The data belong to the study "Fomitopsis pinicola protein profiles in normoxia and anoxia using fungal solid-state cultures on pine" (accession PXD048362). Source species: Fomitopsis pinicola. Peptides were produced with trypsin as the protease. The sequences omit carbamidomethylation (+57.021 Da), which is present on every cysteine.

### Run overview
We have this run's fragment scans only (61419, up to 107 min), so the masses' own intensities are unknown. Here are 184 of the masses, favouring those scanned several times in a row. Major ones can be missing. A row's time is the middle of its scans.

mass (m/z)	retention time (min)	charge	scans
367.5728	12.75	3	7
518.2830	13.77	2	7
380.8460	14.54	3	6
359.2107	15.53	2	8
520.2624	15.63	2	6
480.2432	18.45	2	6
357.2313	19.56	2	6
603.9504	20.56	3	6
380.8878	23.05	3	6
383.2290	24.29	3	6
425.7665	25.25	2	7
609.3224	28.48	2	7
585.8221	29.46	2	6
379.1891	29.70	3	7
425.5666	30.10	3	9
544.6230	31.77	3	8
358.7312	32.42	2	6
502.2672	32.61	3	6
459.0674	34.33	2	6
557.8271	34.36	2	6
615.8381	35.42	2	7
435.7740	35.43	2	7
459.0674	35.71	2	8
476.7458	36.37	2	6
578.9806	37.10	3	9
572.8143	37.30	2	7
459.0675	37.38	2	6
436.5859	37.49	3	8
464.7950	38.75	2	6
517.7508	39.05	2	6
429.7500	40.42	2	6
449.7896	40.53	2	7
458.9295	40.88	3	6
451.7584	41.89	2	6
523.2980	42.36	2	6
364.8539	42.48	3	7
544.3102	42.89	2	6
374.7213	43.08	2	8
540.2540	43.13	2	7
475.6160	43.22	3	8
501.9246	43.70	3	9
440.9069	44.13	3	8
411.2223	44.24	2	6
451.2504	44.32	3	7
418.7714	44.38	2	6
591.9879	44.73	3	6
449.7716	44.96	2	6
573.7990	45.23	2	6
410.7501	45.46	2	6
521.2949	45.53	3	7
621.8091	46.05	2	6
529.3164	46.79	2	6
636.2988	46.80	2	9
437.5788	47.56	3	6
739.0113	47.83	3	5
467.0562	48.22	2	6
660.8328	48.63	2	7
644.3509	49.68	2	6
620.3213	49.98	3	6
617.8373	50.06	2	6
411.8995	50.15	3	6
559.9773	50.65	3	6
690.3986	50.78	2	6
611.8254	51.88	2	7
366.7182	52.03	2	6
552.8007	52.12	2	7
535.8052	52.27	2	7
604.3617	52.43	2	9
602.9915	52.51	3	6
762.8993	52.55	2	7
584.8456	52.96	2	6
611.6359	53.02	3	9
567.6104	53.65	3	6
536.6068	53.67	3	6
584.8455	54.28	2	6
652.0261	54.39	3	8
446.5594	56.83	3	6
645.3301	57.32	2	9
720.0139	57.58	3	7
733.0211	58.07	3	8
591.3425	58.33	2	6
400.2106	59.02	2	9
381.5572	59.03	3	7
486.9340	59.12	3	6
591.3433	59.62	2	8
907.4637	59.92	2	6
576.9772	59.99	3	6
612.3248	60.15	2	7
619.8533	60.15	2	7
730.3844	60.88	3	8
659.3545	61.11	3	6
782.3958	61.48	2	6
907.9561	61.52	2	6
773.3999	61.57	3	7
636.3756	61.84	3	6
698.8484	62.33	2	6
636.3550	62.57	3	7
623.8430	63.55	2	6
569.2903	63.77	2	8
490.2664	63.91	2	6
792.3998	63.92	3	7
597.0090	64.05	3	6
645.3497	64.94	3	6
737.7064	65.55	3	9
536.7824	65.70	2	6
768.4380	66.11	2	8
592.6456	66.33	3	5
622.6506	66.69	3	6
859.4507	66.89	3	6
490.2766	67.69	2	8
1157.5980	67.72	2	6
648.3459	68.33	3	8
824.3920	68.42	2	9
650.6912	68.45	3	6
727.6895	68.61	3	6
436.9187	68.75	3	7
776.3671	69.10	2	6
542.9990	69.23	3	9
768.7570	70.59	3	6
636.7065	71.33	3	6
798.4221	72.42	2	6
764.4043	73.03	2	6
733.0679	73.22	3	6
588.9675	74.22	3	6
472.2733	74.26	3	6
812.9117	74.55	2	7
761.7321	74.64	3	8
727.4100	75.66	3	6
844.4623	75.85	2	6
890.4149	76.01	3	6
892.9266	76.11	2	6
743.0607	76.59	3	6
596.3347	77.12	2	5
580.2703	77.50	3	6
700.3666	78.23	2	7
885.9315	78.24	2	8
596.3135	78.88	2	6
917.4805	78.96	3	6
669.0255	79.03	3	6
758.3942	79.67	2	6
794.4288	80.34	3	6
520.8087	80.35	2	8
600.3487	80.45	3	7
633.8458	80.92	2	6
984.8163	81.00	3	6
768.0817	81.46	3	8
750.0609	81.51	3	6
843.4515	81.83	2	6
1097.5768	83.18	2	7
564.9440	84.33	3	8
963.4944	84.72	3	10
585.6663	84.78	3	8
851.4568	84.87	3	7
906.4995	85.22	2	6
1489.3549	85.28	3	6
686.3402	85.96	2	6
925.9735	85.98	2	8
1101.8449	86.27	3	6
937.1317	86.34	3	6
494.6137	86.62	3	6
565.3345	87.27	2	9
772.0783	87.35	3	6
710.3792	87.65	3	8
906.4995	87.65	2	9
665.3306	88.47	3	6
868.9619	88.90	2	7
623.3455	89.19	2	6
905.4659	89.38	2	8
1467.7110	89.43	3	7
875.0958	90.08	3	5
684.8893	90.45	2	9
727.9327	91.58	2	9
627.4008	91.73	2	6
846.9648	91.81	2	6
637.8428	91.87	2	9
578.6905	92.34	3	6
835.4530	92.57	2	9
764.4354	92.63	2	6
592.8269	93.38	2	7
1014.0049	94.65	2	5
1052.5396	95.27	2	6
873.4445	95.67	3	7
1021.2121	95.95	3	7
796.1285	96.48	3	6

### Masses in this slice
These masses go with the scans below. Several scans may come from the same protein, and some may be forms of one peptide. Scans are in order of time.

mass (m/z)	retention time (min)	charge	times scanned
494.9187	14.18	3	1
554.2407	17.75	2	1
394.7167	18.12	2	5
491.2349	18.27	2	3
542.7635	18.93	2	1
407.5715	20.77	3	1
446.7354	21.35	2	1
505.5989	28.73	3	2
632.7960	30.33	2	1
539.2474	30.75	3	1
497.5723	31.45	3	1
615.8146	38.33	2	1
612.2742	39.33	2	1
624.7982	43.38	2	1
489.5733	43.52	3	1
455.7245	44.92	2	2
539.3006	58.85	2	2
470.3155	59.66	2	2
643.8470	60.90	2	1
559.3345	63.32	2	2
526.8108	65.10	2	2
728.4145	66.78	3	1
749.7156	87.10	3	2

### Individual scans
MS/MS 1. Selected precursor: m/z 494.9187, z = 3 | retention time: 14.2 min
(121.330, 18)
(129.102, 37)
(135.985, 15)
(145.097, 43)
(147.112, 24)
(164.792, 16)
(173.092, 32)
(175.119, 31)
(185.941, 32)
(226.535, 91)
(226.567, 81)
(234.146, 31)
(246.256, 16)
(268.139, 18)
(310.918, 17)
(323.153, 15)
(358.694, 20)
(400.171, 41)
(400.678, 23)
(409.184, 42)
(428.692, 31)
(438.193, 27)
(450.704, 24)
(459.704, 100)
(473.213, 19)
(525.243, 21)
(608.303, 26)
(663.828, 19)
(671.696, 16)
Marked peaks: 175.119 y1 | 358.694 y5^2 | 608.303 y9^2 | 268.139 b2 | 525.243 b4
Peptide candidates:
#1 [Gln->pyro-Glu]-QRQELEEQQRR - 65%

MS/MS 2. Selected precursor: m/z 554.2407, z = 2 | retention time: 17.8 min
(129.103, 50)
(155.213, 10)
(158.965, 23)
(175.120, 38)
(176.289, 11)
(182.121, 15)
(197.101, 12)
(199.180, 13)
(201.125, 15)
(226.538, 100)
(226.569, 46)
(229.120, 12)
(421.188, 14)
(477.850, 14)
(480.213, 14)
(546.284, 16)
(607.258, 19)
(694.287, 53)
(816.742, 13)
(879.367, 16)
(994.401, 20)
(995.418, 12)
Marked peaks: 175.120 y1 | 421.188 y3 | 607.258 y5 | 694.287 y6 | 879.367 y8 | 994.401 y9 | 229.120 b2 | 201.125 a2
Peptide candidates:
#1 LDNASADMDR - 99%

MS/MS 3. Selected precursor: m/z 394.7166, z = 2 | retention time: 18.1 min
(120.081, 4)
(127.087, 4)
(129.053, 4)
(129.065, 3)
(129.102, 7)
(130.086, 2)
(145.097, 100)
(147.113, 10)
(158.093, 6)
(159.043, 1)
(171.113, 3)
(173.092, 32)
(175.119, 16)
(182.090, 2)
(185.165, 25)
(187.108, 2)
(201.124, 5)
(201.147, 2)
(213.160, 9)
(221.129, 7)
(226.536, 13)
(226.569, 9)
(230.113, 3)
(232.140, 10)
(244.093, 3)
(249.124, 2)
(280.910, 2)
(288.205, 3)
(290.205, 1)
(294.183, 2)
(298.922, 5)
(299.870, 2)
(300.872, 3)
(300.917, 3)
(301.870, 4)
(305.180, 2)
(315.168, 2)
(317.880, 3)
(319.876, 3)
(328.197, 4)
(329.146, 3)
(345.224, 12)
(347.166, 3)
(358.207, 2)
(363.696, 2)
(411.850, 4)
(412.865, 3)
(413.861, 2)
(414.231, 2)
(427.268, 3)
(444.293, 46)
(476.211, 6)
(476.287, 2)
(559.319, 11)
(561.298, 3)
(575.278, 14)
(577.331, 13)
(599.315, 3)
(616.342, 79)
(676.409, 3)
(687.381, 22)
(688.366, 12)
Marked peaks: 175.119 y1 | 288.205 y2 | 345.224 y3 | 444.293 y4 | 559.319 y5 | 616.342 y6 | 687.381 y7 | 173.092 b2 | 230.113 b3 | 158.093 y1-NH3 | 328.197 y3-NH3 | 427.268 y4-NH3 | 599.315 y6-NH3 | 145.097 a2 | 129.065 int. AG | 171.113 int. GL | 244.093 int. AGD | 329.146 int. GDVG
Peptide candidates:
#1 TAGDVGLR - 99%

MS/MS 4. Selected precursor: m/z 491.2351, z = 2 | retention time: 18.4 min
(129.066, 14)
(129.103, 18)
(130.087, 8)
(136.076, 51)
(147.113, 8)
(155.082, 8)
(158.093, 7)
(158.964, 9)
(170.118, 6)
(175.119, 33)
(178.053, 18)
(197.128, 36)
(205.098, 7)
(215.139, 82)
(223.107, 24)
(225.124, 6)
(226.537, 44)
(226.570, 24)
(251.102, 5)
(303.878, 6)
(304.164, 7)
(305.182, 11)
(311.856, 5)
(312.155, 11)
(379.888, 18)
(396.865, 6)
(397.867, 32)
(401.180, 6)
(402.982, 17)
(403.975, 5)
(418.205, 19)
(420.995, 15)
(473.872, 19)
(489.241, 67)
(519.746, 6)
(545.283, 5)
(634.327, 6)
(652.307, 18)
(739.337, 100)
Marked peaks: 175.119 y1 | 304.164 y2 | 418.205 y3 | 489.241 y4 | 652.307 y5 | 739.337 y6 | 158.093 y1-NH3 | 401.180 y3-NH3 | 225.124 b2-H2O | 312.155 b3-H2O | 215.139 a2 | 223.107 int. SY-CO | 251.102 int. SY | 136.076 Imm-Y
Peptide candidates:
#1 EISYANER - 99%

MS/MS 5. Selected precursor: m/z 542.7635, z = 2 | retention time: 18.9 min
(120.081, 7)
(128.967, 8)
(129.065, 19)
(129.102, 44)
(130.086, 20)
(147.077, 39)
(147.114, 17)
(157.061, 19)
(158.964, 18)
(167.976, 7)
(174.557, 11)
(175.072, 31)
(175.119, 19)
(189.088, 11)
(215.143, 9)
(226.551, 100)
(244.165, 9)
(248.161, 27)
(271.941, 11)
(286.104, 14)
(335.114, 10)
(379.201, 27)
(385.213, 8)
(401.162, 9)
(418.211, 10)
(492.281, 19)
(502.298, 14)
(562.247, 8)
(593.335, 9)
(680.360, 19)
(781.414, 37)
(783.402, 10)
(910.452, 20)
Marked peaks: 147.114 y1 | 248.161 y2 | 379.201 y3 | 492.281 y4 | 593.335 y5 | 680.360 y6 | 781.414 y7 | 910.452 y8 | 175.072 b2 | 129.102 y1-H2O | 130.086 y1-NH3 | 157.061 b2-H2O | 286.104 b3-H2O | 147.077 a2 | 189.088 int. TS
Peptide candidates:
#1 SSETSTIMTK - 99%

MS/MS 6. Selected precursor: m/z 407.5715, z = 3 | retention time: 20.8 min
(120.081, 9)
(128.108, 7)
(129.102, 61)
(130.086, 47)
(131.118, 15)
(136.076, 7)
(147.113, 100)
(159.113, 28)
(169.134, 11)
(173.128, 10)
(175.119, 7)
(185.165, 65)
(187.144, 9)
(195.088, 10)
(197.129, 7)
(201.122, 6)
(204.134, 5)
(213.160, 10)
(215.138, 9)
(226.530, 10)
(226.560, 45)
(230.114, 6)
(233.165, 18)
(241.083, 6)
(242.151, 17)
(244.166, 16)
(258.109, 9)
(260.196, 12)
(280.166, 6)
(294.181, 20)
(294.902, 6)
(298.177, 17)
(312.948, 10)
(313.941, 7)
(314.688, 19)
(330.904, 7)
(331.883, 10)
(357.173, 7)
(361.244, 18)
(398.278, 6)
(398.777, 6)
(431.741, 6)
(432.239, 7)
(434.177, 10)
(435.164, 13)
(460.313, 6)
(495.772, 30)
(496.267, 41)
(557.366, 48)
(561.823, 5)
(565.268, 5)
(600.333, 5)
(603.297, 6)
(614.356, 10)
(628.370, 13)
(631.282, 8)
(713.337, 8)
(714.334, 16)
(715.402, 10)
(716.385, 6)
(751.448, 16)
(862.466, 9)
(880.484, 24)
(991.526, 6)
Marked peaks: 147.113 y1 | 260.196 y2 | 361.244 y3 | 460.313 y4 | 557.366 y5 | 751.448 y7 | 880.484 y8 | 213.160 b2 | 129.102 y1-H2O | 130.086 y1-NH3 | 431.741 y8-H2O^2 | 432.239 y8-NH3^2 | 991.526 y9-NH3 | 495.772 y9-H2O^2 | 496.267 y9-NH3^2 | 185.165 a2 | 169.134 int. PV-CO | 173.128 int. VT-CO | 187.144 int. TI-CO | 195.088 int. GH | 197.129 int. PV | 201.122 int. VT | 215.138 int. TI | 230.114 int. QE-CO | 242.151 int. LQ | 258.109 int. QE | 280.166 int. PVT-H2O | 298.177 int. PVT
Peptide candidates:
#1 VLQEGHPVTIK - 99%

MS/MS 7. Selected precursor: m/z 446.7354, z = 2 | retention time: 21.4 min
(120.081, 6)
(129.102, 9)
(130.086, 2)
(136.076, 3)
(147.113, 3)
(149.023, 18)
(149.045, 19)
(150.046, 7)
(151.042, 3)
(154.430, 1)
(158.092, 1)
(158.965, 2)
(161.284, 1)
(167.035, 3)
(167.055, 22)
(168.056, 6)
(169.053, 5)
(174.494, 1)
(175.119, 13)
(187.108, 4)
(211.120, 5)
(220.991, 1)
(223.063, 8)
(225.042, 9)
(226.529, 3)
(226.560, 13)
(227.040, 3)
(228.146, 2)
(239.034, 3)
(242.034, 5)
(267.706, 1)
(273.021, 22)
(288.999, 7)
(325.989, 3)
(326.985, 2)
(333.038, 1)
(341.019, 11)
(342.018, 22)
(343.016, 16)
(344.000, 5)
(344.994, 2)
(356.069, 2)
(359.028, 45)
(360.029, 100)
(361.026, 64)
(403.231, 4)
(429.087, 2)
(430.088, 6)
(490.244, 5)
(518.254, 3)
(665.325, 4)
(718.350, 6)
Marked peaks: 175.119 y1 | 403.231 y3 | 518.254 y4 | 665.325 y5 | 228.146 b2 | 490.244 b4 | 718.350 b6 | 158.092 y1-NH3 | 211.120 b2-NH3 | 120.081 Imm-F
Peptide candidates:
#1 ARFDLDR - 90%

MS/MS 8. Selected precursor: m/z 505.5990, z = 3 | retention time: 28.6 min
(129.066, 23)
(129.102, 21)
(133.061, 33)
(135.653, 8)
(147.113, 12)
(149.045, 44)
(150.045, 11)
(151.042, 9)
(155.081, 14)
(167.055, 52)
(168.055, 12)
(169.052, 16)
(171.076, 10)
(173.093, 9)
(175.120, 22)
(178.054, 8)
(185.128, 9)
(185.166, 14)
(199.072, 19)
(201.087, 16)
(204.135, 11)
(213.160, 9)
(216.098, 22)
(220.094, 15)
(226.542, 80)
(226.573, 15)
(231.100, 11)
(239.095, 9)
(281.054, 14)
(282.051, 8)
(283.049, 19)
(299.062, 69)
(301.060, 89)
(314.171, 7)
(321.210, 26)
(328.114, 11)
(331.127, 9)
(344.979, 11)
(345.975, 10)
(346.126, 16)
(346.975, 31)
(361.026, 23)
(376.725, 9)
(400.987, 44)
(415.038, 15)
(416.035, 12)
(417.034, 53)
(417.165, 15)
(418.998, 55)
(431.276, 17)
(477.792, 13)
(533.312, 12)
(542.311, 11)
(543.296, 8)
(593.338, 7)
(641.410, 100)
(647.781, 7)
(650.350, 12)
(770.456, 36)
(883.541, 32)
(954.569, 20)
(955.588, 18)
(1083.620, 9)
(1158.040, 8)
Marked peaks: 175.120 y1 | 431.276 y3 | 641.410 y5 | 321.210 y5^2 | 770.456 y6 | 883.541 y7 | 954.569 y8 | 477.792 y8^2 | 1083.620 y9 | 542.311 y9^2 | 650.350 y11^2 | 216.098 b2 | 331.127 b3 | 376.725 y6-H2O^2 | 533.312 y9-H2O^2 | 199.072 b2-NH3 | 314.171 int. EAL | 328.114 int. DTE-H2O | 346.126 int. DTE | 417.165 int. DTEA
Peptide candidates:
#1 TNDTEALEPLKQR - 99%

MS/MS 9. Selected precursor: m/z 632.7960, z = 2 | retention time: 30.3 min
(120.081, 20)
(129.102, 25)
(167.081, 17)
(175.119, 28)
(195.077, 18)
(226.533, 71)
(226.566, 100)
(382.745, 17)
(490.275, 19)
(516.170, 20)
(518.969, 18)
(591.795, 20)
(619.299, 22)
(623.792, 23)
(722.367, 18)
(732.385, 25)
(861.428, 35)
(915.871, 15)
Marked peaks: 175.119 y1 | 619.299 y5 | 732.385 y6 | 861.428 y7 | 516.170 b4-NH3 | 623.792 p-H2O^2
Peptide candidates:
#1 QM[Oxidation]QELEDSLR - 90%

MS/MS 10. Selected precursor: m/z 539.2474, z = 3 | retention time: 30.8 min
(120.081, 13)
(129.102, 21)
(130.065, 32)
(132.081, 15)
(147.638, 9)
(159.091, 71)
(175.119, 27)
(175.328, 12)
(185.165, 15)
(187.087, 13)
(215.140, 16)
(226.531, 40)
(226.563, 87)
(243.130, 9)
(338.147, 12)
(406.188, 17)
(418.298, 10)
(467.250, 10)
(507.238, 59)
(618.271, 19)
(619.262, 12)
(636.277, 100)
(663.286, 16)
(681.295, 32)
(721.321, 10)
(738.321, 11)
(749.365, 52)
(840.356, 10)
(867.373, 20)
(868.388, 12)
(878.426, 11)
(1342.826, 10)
Marked peaks: 175.119 y1 | 406.188 y3 | 507.238 y4 | 636.277 y5 | 749.365 y6 | 338.147 b3 | 681.295 b7 | 867.373 b8 | 721.321 b13^2 | 618.271 y5-H2O | 619.262 y5-NH3 | 663.286 b7-H2O | 159.091 Imm-W
Peptide candidates:
#1 EAHGQTGWLETCAR - 99%

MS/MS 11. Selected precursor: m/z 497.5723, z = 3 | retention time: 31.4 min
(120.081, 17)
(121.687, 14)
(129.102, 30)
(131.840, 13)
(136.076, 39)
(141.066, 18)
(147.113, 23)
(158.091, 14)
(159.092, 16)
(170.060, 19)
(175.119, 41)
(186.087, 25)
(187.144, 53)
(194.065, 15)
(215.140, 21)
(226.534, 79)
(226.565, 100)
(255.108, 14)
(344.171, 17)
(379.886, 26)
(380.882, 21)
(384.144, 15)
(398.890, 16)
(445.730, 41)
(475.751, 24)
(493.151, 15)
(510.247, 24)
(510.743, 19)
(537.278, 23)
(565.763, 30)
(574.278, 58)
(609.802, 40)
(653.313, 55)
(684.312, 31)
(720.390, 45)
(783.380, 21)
Marked peaks: 175.119 y1 | 445.730 y7^2 | 510.247 y8^2 | 574.278 y9^2 | 609.802 y10^2 | 653.313 y11^2 | 186.087 b2 | 565.763 y9-NH3^2 | 255.108 b3-H2O | 158.091 a2
Peptide candidates:
#1 ANSAQEAIDRMER - 99%

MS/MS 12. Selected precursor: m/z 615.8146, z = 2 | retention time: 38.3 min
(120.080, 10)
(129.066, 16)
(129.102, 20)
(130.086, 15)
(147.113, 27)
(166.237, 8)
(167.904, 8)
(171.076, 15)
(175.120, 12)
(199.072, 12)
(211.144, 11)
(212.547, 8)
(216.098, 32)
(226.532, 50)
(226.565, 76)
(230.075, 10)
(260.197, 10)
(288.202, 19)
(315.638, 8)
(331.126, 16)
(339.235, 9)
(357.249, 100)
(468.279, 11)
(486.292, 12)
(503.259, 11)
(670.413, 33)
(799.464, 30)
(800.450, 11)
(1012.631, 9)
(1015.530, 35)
Compared with scan 8, this peptide measures about 284.16 Da lighter. The peaks in common include scan 8's b2 and b3. Shifted by that mass: scan 8's y3 to 147.113 (y1 here), y5 to 357.249 (y3 here), y6 to 486.292 (y4 here), y8 to 670.413 (y6 here), y9 to 799.464 (y7 here).
Marked peaks: 147.113 y1 | 260.197 y2 | 357.249 y3 | 486.292 y4 | 670.413 y6 | 799.464 y7 | 1015.530 y9 | 216.098 b2 | 331.126 b3 | 129.102 y1-H2O | 130.086 y1-NH3 | 468.279 y4-H2O | 199.072 b2-NH3 | 211.144 int. PL | 230.075 int. ND
Peptide candidates:
#1 TNDTEALEPLK - 99%

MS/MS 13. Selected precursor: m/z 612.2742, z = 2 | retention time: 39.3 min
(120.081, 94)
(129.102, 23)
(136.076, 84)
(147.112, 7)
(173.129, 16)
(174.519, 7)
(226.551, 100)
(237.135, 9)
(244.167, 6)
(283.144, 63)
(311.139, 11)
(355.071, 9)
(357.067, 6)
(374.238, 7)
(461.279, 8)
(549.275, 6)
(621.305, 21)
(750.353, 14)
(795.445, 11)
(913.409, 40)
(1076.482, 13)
Marked peaks: 147.112 y1 | 374.238 y3 | 461.279 y4 | 621.305 y5 | 750.353 y6 | 913.409 y7 | 1076.482 y8 | 311.139 b2 | 129.102 y1-H2O | 283.144 a2 | 120.081 Imm-F | 136.076 Imm-Y
Peptide candidates:
#1 FYYECSNLK - 99%

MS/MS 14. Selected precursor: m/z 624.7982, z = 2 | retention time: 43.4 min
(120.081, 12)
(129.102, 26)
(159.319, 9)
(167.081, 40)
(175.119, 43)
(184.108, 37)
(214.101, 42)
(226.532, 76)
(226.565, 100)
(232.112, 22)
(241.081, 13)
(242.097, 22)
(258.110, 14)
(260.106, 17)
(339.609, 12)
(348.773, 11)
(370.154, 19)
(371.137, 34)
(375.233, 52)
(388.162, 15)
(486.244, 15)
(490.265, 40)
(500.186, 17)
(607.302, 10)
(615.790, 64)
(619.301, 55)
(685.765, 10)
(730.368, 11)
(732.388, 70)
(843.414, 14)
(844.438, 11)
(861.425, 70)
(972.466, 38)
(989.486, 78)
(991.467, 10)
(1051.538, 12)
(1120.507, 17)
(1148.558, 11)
Against scan 9, the neutral mass is about 16.00 Da lighter. The peaks in common include scan 9's y1, y5, y6 and y7.
Marked peaks: 175.119 y1 | 375.233 y3 | 490.265 y4 | 619.301 y5 | 732.388 y6 | 861.425 y7 | 989.486 y8 | 260.106 b2 | 388.162 b3 | 843.414 y7-H2O | 972.466 y8-NH3 | 486.244 y8-H2O^2 | 242.097 b2-H2O | 370.154 b3-H2O | 371.137 b3-NH3 | 500.186 b4-NH3 | 232.112 a2 | 615.790 p-H2O^2
Peptide candidates:
#1 QMQELEDSLR - 99%

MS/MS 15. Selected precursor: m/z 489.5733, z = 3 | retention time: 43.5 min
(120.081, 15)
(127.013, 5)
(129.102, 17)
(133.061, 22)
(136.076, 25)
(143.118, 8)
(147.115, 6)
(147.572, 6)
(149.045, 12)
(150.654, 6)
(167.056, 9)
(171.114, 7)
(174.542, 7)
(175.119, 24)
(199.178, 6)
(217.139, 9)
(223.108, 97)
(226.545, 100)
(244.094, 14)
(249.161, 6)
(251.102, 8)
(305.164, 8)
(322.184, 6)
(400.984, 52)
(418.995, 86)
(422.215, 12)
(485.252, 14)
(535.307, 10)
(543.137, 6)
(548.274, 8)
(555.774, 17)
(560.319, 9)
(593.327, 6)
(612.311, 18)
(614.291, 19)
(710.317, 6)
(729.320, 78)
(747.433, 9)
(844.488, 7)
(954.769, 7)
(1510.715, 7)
Marked peaks: 175.119 y1 | 305.164 y4^2 | 555.774 y8^2 | 612.311 y9^2 | 244.094 b2 | 136.076 Imm-Y
Peptide candidates:
#1 DQLMLEQYDRR - 75%

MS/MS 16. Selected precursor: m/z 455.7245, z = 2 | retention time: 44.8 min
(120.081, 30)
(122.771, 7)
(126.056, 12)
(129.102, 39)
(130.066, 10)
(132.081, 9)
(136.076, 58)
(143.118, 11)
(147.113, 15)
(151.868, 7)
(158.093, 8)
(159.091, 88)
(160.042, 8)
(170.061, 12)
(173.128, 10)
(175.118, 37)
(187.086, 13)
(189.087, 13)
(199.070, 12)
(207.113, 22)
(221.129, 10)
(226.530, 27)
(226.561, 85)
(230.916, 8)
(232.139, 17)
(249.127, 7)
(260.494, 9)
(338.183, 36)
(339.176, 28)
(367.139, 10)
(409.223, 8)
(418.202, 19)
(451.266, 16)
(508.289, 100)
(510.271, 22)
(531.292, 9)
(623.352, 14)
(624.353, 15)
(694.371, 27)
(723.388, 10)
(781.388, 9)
Marked peaks: 175.118 y1 | 338.183 y2 | 451.266 y3 | 508.289 y4 | 694.371 y5 | 781.388 y6 | 158.093 y1-NH3 | 339.176 y5-NH3^2 | 199.070 b2-H2O | 189.087 a2 | 136.076 Imm-Y | 159.091 Imm-W
Peptide candidates:
#1 ESWGIYR - 99%

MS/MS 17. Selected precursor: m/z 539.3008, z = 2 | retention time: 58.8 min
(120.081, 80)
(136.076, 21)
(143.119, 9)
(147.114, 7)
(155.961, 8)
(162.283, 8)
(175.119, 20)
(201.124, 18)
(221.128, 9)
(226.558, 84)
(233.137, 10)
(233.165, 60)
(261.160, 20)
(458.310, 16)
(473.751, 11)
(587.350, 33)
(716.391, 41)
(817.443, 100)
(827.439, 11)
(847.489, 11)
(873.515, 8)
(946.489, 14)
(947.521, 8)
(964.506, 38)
Marked peaks: 175.119 y1 | 458.310 y4 | 587.350 y5 | 716.391 y6 | 817.443 y7 | 964.506 y8 | 261.160 b2 | 946.489 y8-H2O | 473.751 y8-H2O^2 | 233.165 a2 | 120.081 Imm-F
Peptide candidates:
#1 IFTEEGLLR - 85%
#2 IFTEEGILR - 10%
Mass alone cannot separate the I and L versions.

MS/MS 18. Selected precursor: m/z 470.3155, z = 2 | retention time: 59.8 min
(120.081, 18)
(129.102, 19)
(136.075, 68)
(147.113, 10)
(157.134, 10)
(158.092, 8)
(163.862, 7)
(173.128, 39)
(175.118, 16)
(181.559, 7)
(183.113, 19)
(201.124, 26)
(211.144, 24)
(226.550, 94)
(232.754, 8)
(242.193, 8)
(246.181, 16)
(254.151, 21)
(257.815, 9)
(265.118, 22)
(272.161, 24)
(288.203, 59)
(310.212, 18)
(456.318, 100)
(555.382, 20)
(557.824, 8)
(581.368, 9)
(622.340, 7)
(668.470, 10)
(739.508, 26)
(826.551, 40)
Marked peaks: 147.113 y1 | 246.181 y2 | 456.318 y4 | 555.382 y5 | 668.470 y6 | 739.508 y7 | 201.124 b2 | 272.161 b3 | 581.368 b6 | 129.102 y1-H2O | 183.113 b2-H2O | 254.151 b3-H2O | 173.128 a2 | 211.144 int. PL | 310.212 int. LVP
Peptide candidates:
#1 ISALVPLVK - 99%

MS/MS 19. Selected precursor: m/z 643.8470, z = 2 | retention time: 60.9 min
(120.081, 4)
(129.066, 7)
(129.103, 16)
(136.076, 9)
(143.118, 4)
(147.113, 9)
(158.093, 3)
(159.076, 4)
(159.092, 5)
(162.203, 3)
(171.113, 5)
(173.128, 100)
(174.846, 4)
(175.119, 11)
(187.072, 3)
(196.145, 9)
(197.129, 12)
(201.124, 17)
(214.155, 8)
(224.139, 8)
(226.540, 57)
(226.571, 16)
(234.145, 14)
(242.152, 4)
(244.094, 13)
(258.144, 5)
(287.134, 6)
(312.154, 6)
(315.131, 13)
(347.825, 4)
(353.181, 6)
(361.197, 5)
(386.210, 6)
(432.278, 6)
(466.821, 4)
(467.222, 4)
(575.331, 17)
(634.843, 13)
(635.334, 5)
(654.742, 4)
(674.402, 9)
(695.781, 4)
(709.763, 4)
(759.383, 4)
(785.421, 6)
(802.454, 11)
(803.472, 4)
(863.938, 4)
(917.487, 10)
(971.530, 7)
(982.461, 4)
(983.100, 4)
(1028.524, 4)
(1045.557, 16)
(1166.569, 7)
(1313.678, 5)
Marked peaks: 175.119 y1 | 361.197 y2 | 575.331 y4 | 674.402 y5 | 802.454 y6 | 917.487 y7 | 1045.557 y8 | 242.152 b2 | 158.093 y1-NH3 | 785.421 y6-NH3 | 1028.524 y8-NH3 | 224.139 b2-H2O | 353.181 b3-NH3 | 467.222 b4-H2O | 214.155 a2 | 634.843 p-H2O^2 | 635.334 p-NH3^2 | 159.092 Imm-W
Peptide candidates:
#1 QLQDQVTLWR - 99%

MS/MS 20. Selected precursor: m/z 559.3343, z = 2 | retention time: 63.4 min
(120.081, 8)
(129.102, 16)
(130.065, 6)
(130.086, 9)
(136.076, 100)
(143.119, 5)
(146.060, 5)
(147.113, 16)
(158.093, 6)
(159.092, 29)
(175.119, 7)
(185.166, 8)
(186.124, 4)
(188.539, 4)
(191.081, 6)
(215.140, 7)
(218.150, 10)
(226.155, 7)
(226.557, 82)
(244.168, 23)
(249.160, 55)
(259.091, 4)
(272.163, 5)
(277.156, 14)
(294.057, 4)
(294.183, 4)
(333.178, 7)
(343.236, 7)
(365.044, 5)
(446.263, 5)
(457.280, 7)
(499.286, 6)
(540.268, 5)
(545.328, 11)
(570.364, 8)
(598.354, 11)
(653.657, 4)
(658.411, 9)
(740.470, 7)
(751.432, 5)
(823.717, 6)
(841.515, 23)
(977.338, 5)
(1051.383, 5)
Marked peaks: 147.113 y1 | 244.168 y2 | 343.236 y3 | 457.280 y4 | 570.364 y5 | 740.470 y7 | 841.515 y8 | 277.156 b2 | 129.102 y1-H2O | 130.086 y1-NH3 | 226.155 y2-H2O | 249.160 a2 | 215.140 int. LT | 272.163 int. LTG | 136.076 Imm-Y
Peptide candidates:
#1 YLTGLINVPK - 99%

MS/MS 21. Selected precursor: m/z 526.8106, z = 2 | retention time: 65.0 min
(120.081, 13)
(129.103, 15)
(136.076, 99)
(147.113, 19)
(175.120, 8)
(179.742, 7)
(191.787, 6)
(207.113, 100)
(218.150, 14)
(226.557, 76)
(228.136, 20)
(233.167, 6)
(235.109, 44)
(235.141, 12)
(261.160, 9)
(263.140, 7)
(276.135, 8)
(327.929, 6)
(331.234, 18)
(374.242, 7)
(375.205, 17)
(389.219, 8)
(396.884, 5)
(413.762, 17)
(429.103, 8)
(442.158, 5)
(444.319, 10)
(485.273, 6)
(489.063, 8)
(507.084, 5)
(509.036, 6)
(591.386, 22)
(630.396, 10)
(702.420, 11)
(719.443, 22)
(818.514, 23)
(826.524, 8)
Marked peaks: 147.113 y1 | 218.150 y2 | 331.234 y3 | 444.319 y4 | 591.386 y5 | 719.443 y6 | 818.514 y7 | 235.109 b2 | 129.103 y1-H2O | 702.420 y6-NH3 | 207.113 a2 | 228.136 int. VQ | 233.167 int. FI-CO | 261.160 int. FI | 263.140 int. YV | 276.135 int. QF | 374.242 int. FIL | 375.205 int. VQF | 389.219 int. QFI | 120.081 Imm-F | 136.076 Imm-Y
Peptide candidates:
#1 AYVQFILAK - 99%

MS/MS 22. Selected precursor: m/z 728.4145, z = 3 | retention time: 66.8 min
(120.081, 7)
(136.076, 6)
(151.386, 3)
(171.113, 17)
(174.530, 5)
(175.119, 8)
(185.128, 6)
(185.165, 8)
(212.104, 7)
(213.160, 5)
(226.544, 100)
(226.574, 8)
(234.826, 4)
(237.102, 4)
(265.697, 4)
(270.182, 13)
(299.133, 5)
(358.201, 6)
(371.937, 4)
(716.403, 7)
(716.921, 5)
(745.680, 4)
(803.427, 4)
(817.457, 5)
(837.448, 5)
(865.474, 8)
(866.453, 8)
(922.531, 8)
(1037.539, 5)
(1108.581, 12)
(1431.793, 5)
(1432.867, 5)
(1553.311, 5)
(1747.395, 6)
Marked peaks: 175.119 y1 | 922.531 y9 | 1037.539 y10 | 1108.581 y11 | 1431.793 y14 | 716.403 y14^2 | 865.474 y17^2 | 171.113 b2 | 270.182 b3 | 299.133 int. PNS
Peptide candidates:
#1 VAVIAPNSPLIADAHQGVLAAR - 90%

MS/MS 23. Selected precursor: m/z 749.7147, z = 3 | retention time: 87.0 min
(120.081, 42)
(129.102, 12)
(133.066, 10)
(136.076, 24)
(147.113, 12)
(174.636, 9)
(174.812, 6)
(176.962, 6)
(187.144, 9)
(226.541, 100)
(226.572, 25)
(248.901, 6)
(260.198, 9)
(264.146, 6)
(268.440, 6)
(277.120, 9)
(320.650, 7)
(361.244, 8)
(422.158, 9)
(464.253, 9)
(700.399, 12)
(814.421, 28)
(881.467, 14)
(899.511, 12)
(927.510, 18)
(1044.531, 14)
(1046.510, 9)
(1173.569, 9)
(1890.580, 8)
Marked peaks: 147.113 y1 | 260.198 y2 | 361.244 y3 | 881.467 y7 | 1044.531 y8 | 1173.569 y9 | 814.421 b7 | 927.510 b8 | 464.253 b8^2 | 129.102 y1-H2O | 899.511 a8 | 277.120 int. EF | 422.158 int. EYE | 120.081 Imm-F | 136.076 Imm-Y
Peptide candidates:
#1 LRPEFNGLFEYEEYVTLK - 90%

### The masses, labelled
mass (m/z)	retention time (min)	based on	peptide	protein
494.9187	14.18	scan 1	[Gln->pyro-Glu]-QRQELEEQQRR (uncertain)	Cytoskeleton assembly control protein (S8EA64), if the peptide is right
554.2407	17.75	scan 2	LDNASADMDR	Cytoskeleton assembly control protein (S8EA64)
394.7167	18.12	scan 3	TAGDVGLR	Cytoskeleton assembly control protein (S8EA64)
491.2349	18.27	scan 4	EISYANER	Cytoskeleton assembly control protein (S8EA64)
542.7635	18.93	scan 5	SSETSTIMTK	Cytoskeleton assembly control protein (S8EA64)
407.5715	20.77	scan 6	VLQEGHPVTIK	Cytoskeleton assembly control protein (S8EA64)
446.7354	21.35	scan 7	ARFDLDR	Cytoskeleton assembly control protein (S8EA64)
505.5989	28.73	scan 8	TNDTEALEPLKQR	Cytoskeleton assembly control protein (S8EA64)
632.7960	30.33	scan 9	QM[Oxidation]QELEDSLR	Cytoskeleton assembly control protein (S8EA64)
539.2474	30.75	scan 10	EAHGQTGWLETCAR	Cytoskeleton assembly control protein (S8EA64)
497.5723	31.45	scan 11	ANSAQEAIDRMER	Cytoskeleton assembly control protein (S8EA64)
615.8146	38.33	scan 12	TNDTEALEPLK	Cytoskeleton assembly control protein (S8EA64)
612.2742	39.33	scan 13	FYYECSNLK	Cytoskeleton assembly control protein (S8EA64)
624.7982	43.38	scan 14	QMQELEDSLR	Cytoskeleton assembly control protein (S8EA64)
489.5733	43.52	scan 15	DQLMLEQYDRR (uncertain)	Cytoskeleton assembly control protein (S8EA64), if the peptide is right
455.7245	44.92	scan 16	ESWGIYR	Cytoskeleton assembly control protein (S8EA64)
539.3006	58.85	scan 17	IFTEEGLLR	Mitochondrial tricarboxylate transporter (A0A165M0L8)
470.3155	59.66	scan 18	ISALVPLVK	Cytoskeleton assembly control protein (S8EA64)
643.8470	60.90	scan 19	QLQDQVTLWR	Cytoskeleton assembly control protein (S8EA64)
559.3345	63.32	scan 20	YLTGLINVPK	Cytoskeleton assembly control protein (S8EA64)
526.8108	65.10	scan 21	AYVQFILAK	Cytoskeleton assembly control protein (S8EA64)
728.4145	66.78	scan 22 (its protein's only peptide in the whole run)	VAVIAPNSPLIADAHQGVLAAR	Acetyl-CoA synthetase-like protein (S8DR72) (rests on one peptide)
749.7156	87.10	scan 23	LRPEFNGLFEYEEYVTLK	Cytoskeleton assembly control protein (S8EA64)

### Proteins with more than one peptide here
- Scans 2, 3, 4, 5, 6, 7, 8, 9, 10, 11, 12, 13, 14, 16, 18, 19, 20, 21 and 23: 18 peptides of Cytoskeleton assembly control protein (FOMPIDRAFT_1144834, S8EA64, Fomitopsis schrenkii). These scans cover residues 94-118, 134-142, 148-165, 208-223, 236-248, 259-277, 446-455, 486-498, 520-526, 541-548, 557-566, 570-579, 592-601 and 763-770 of its 1069 residues. Scans 1 and 15 may belong here too.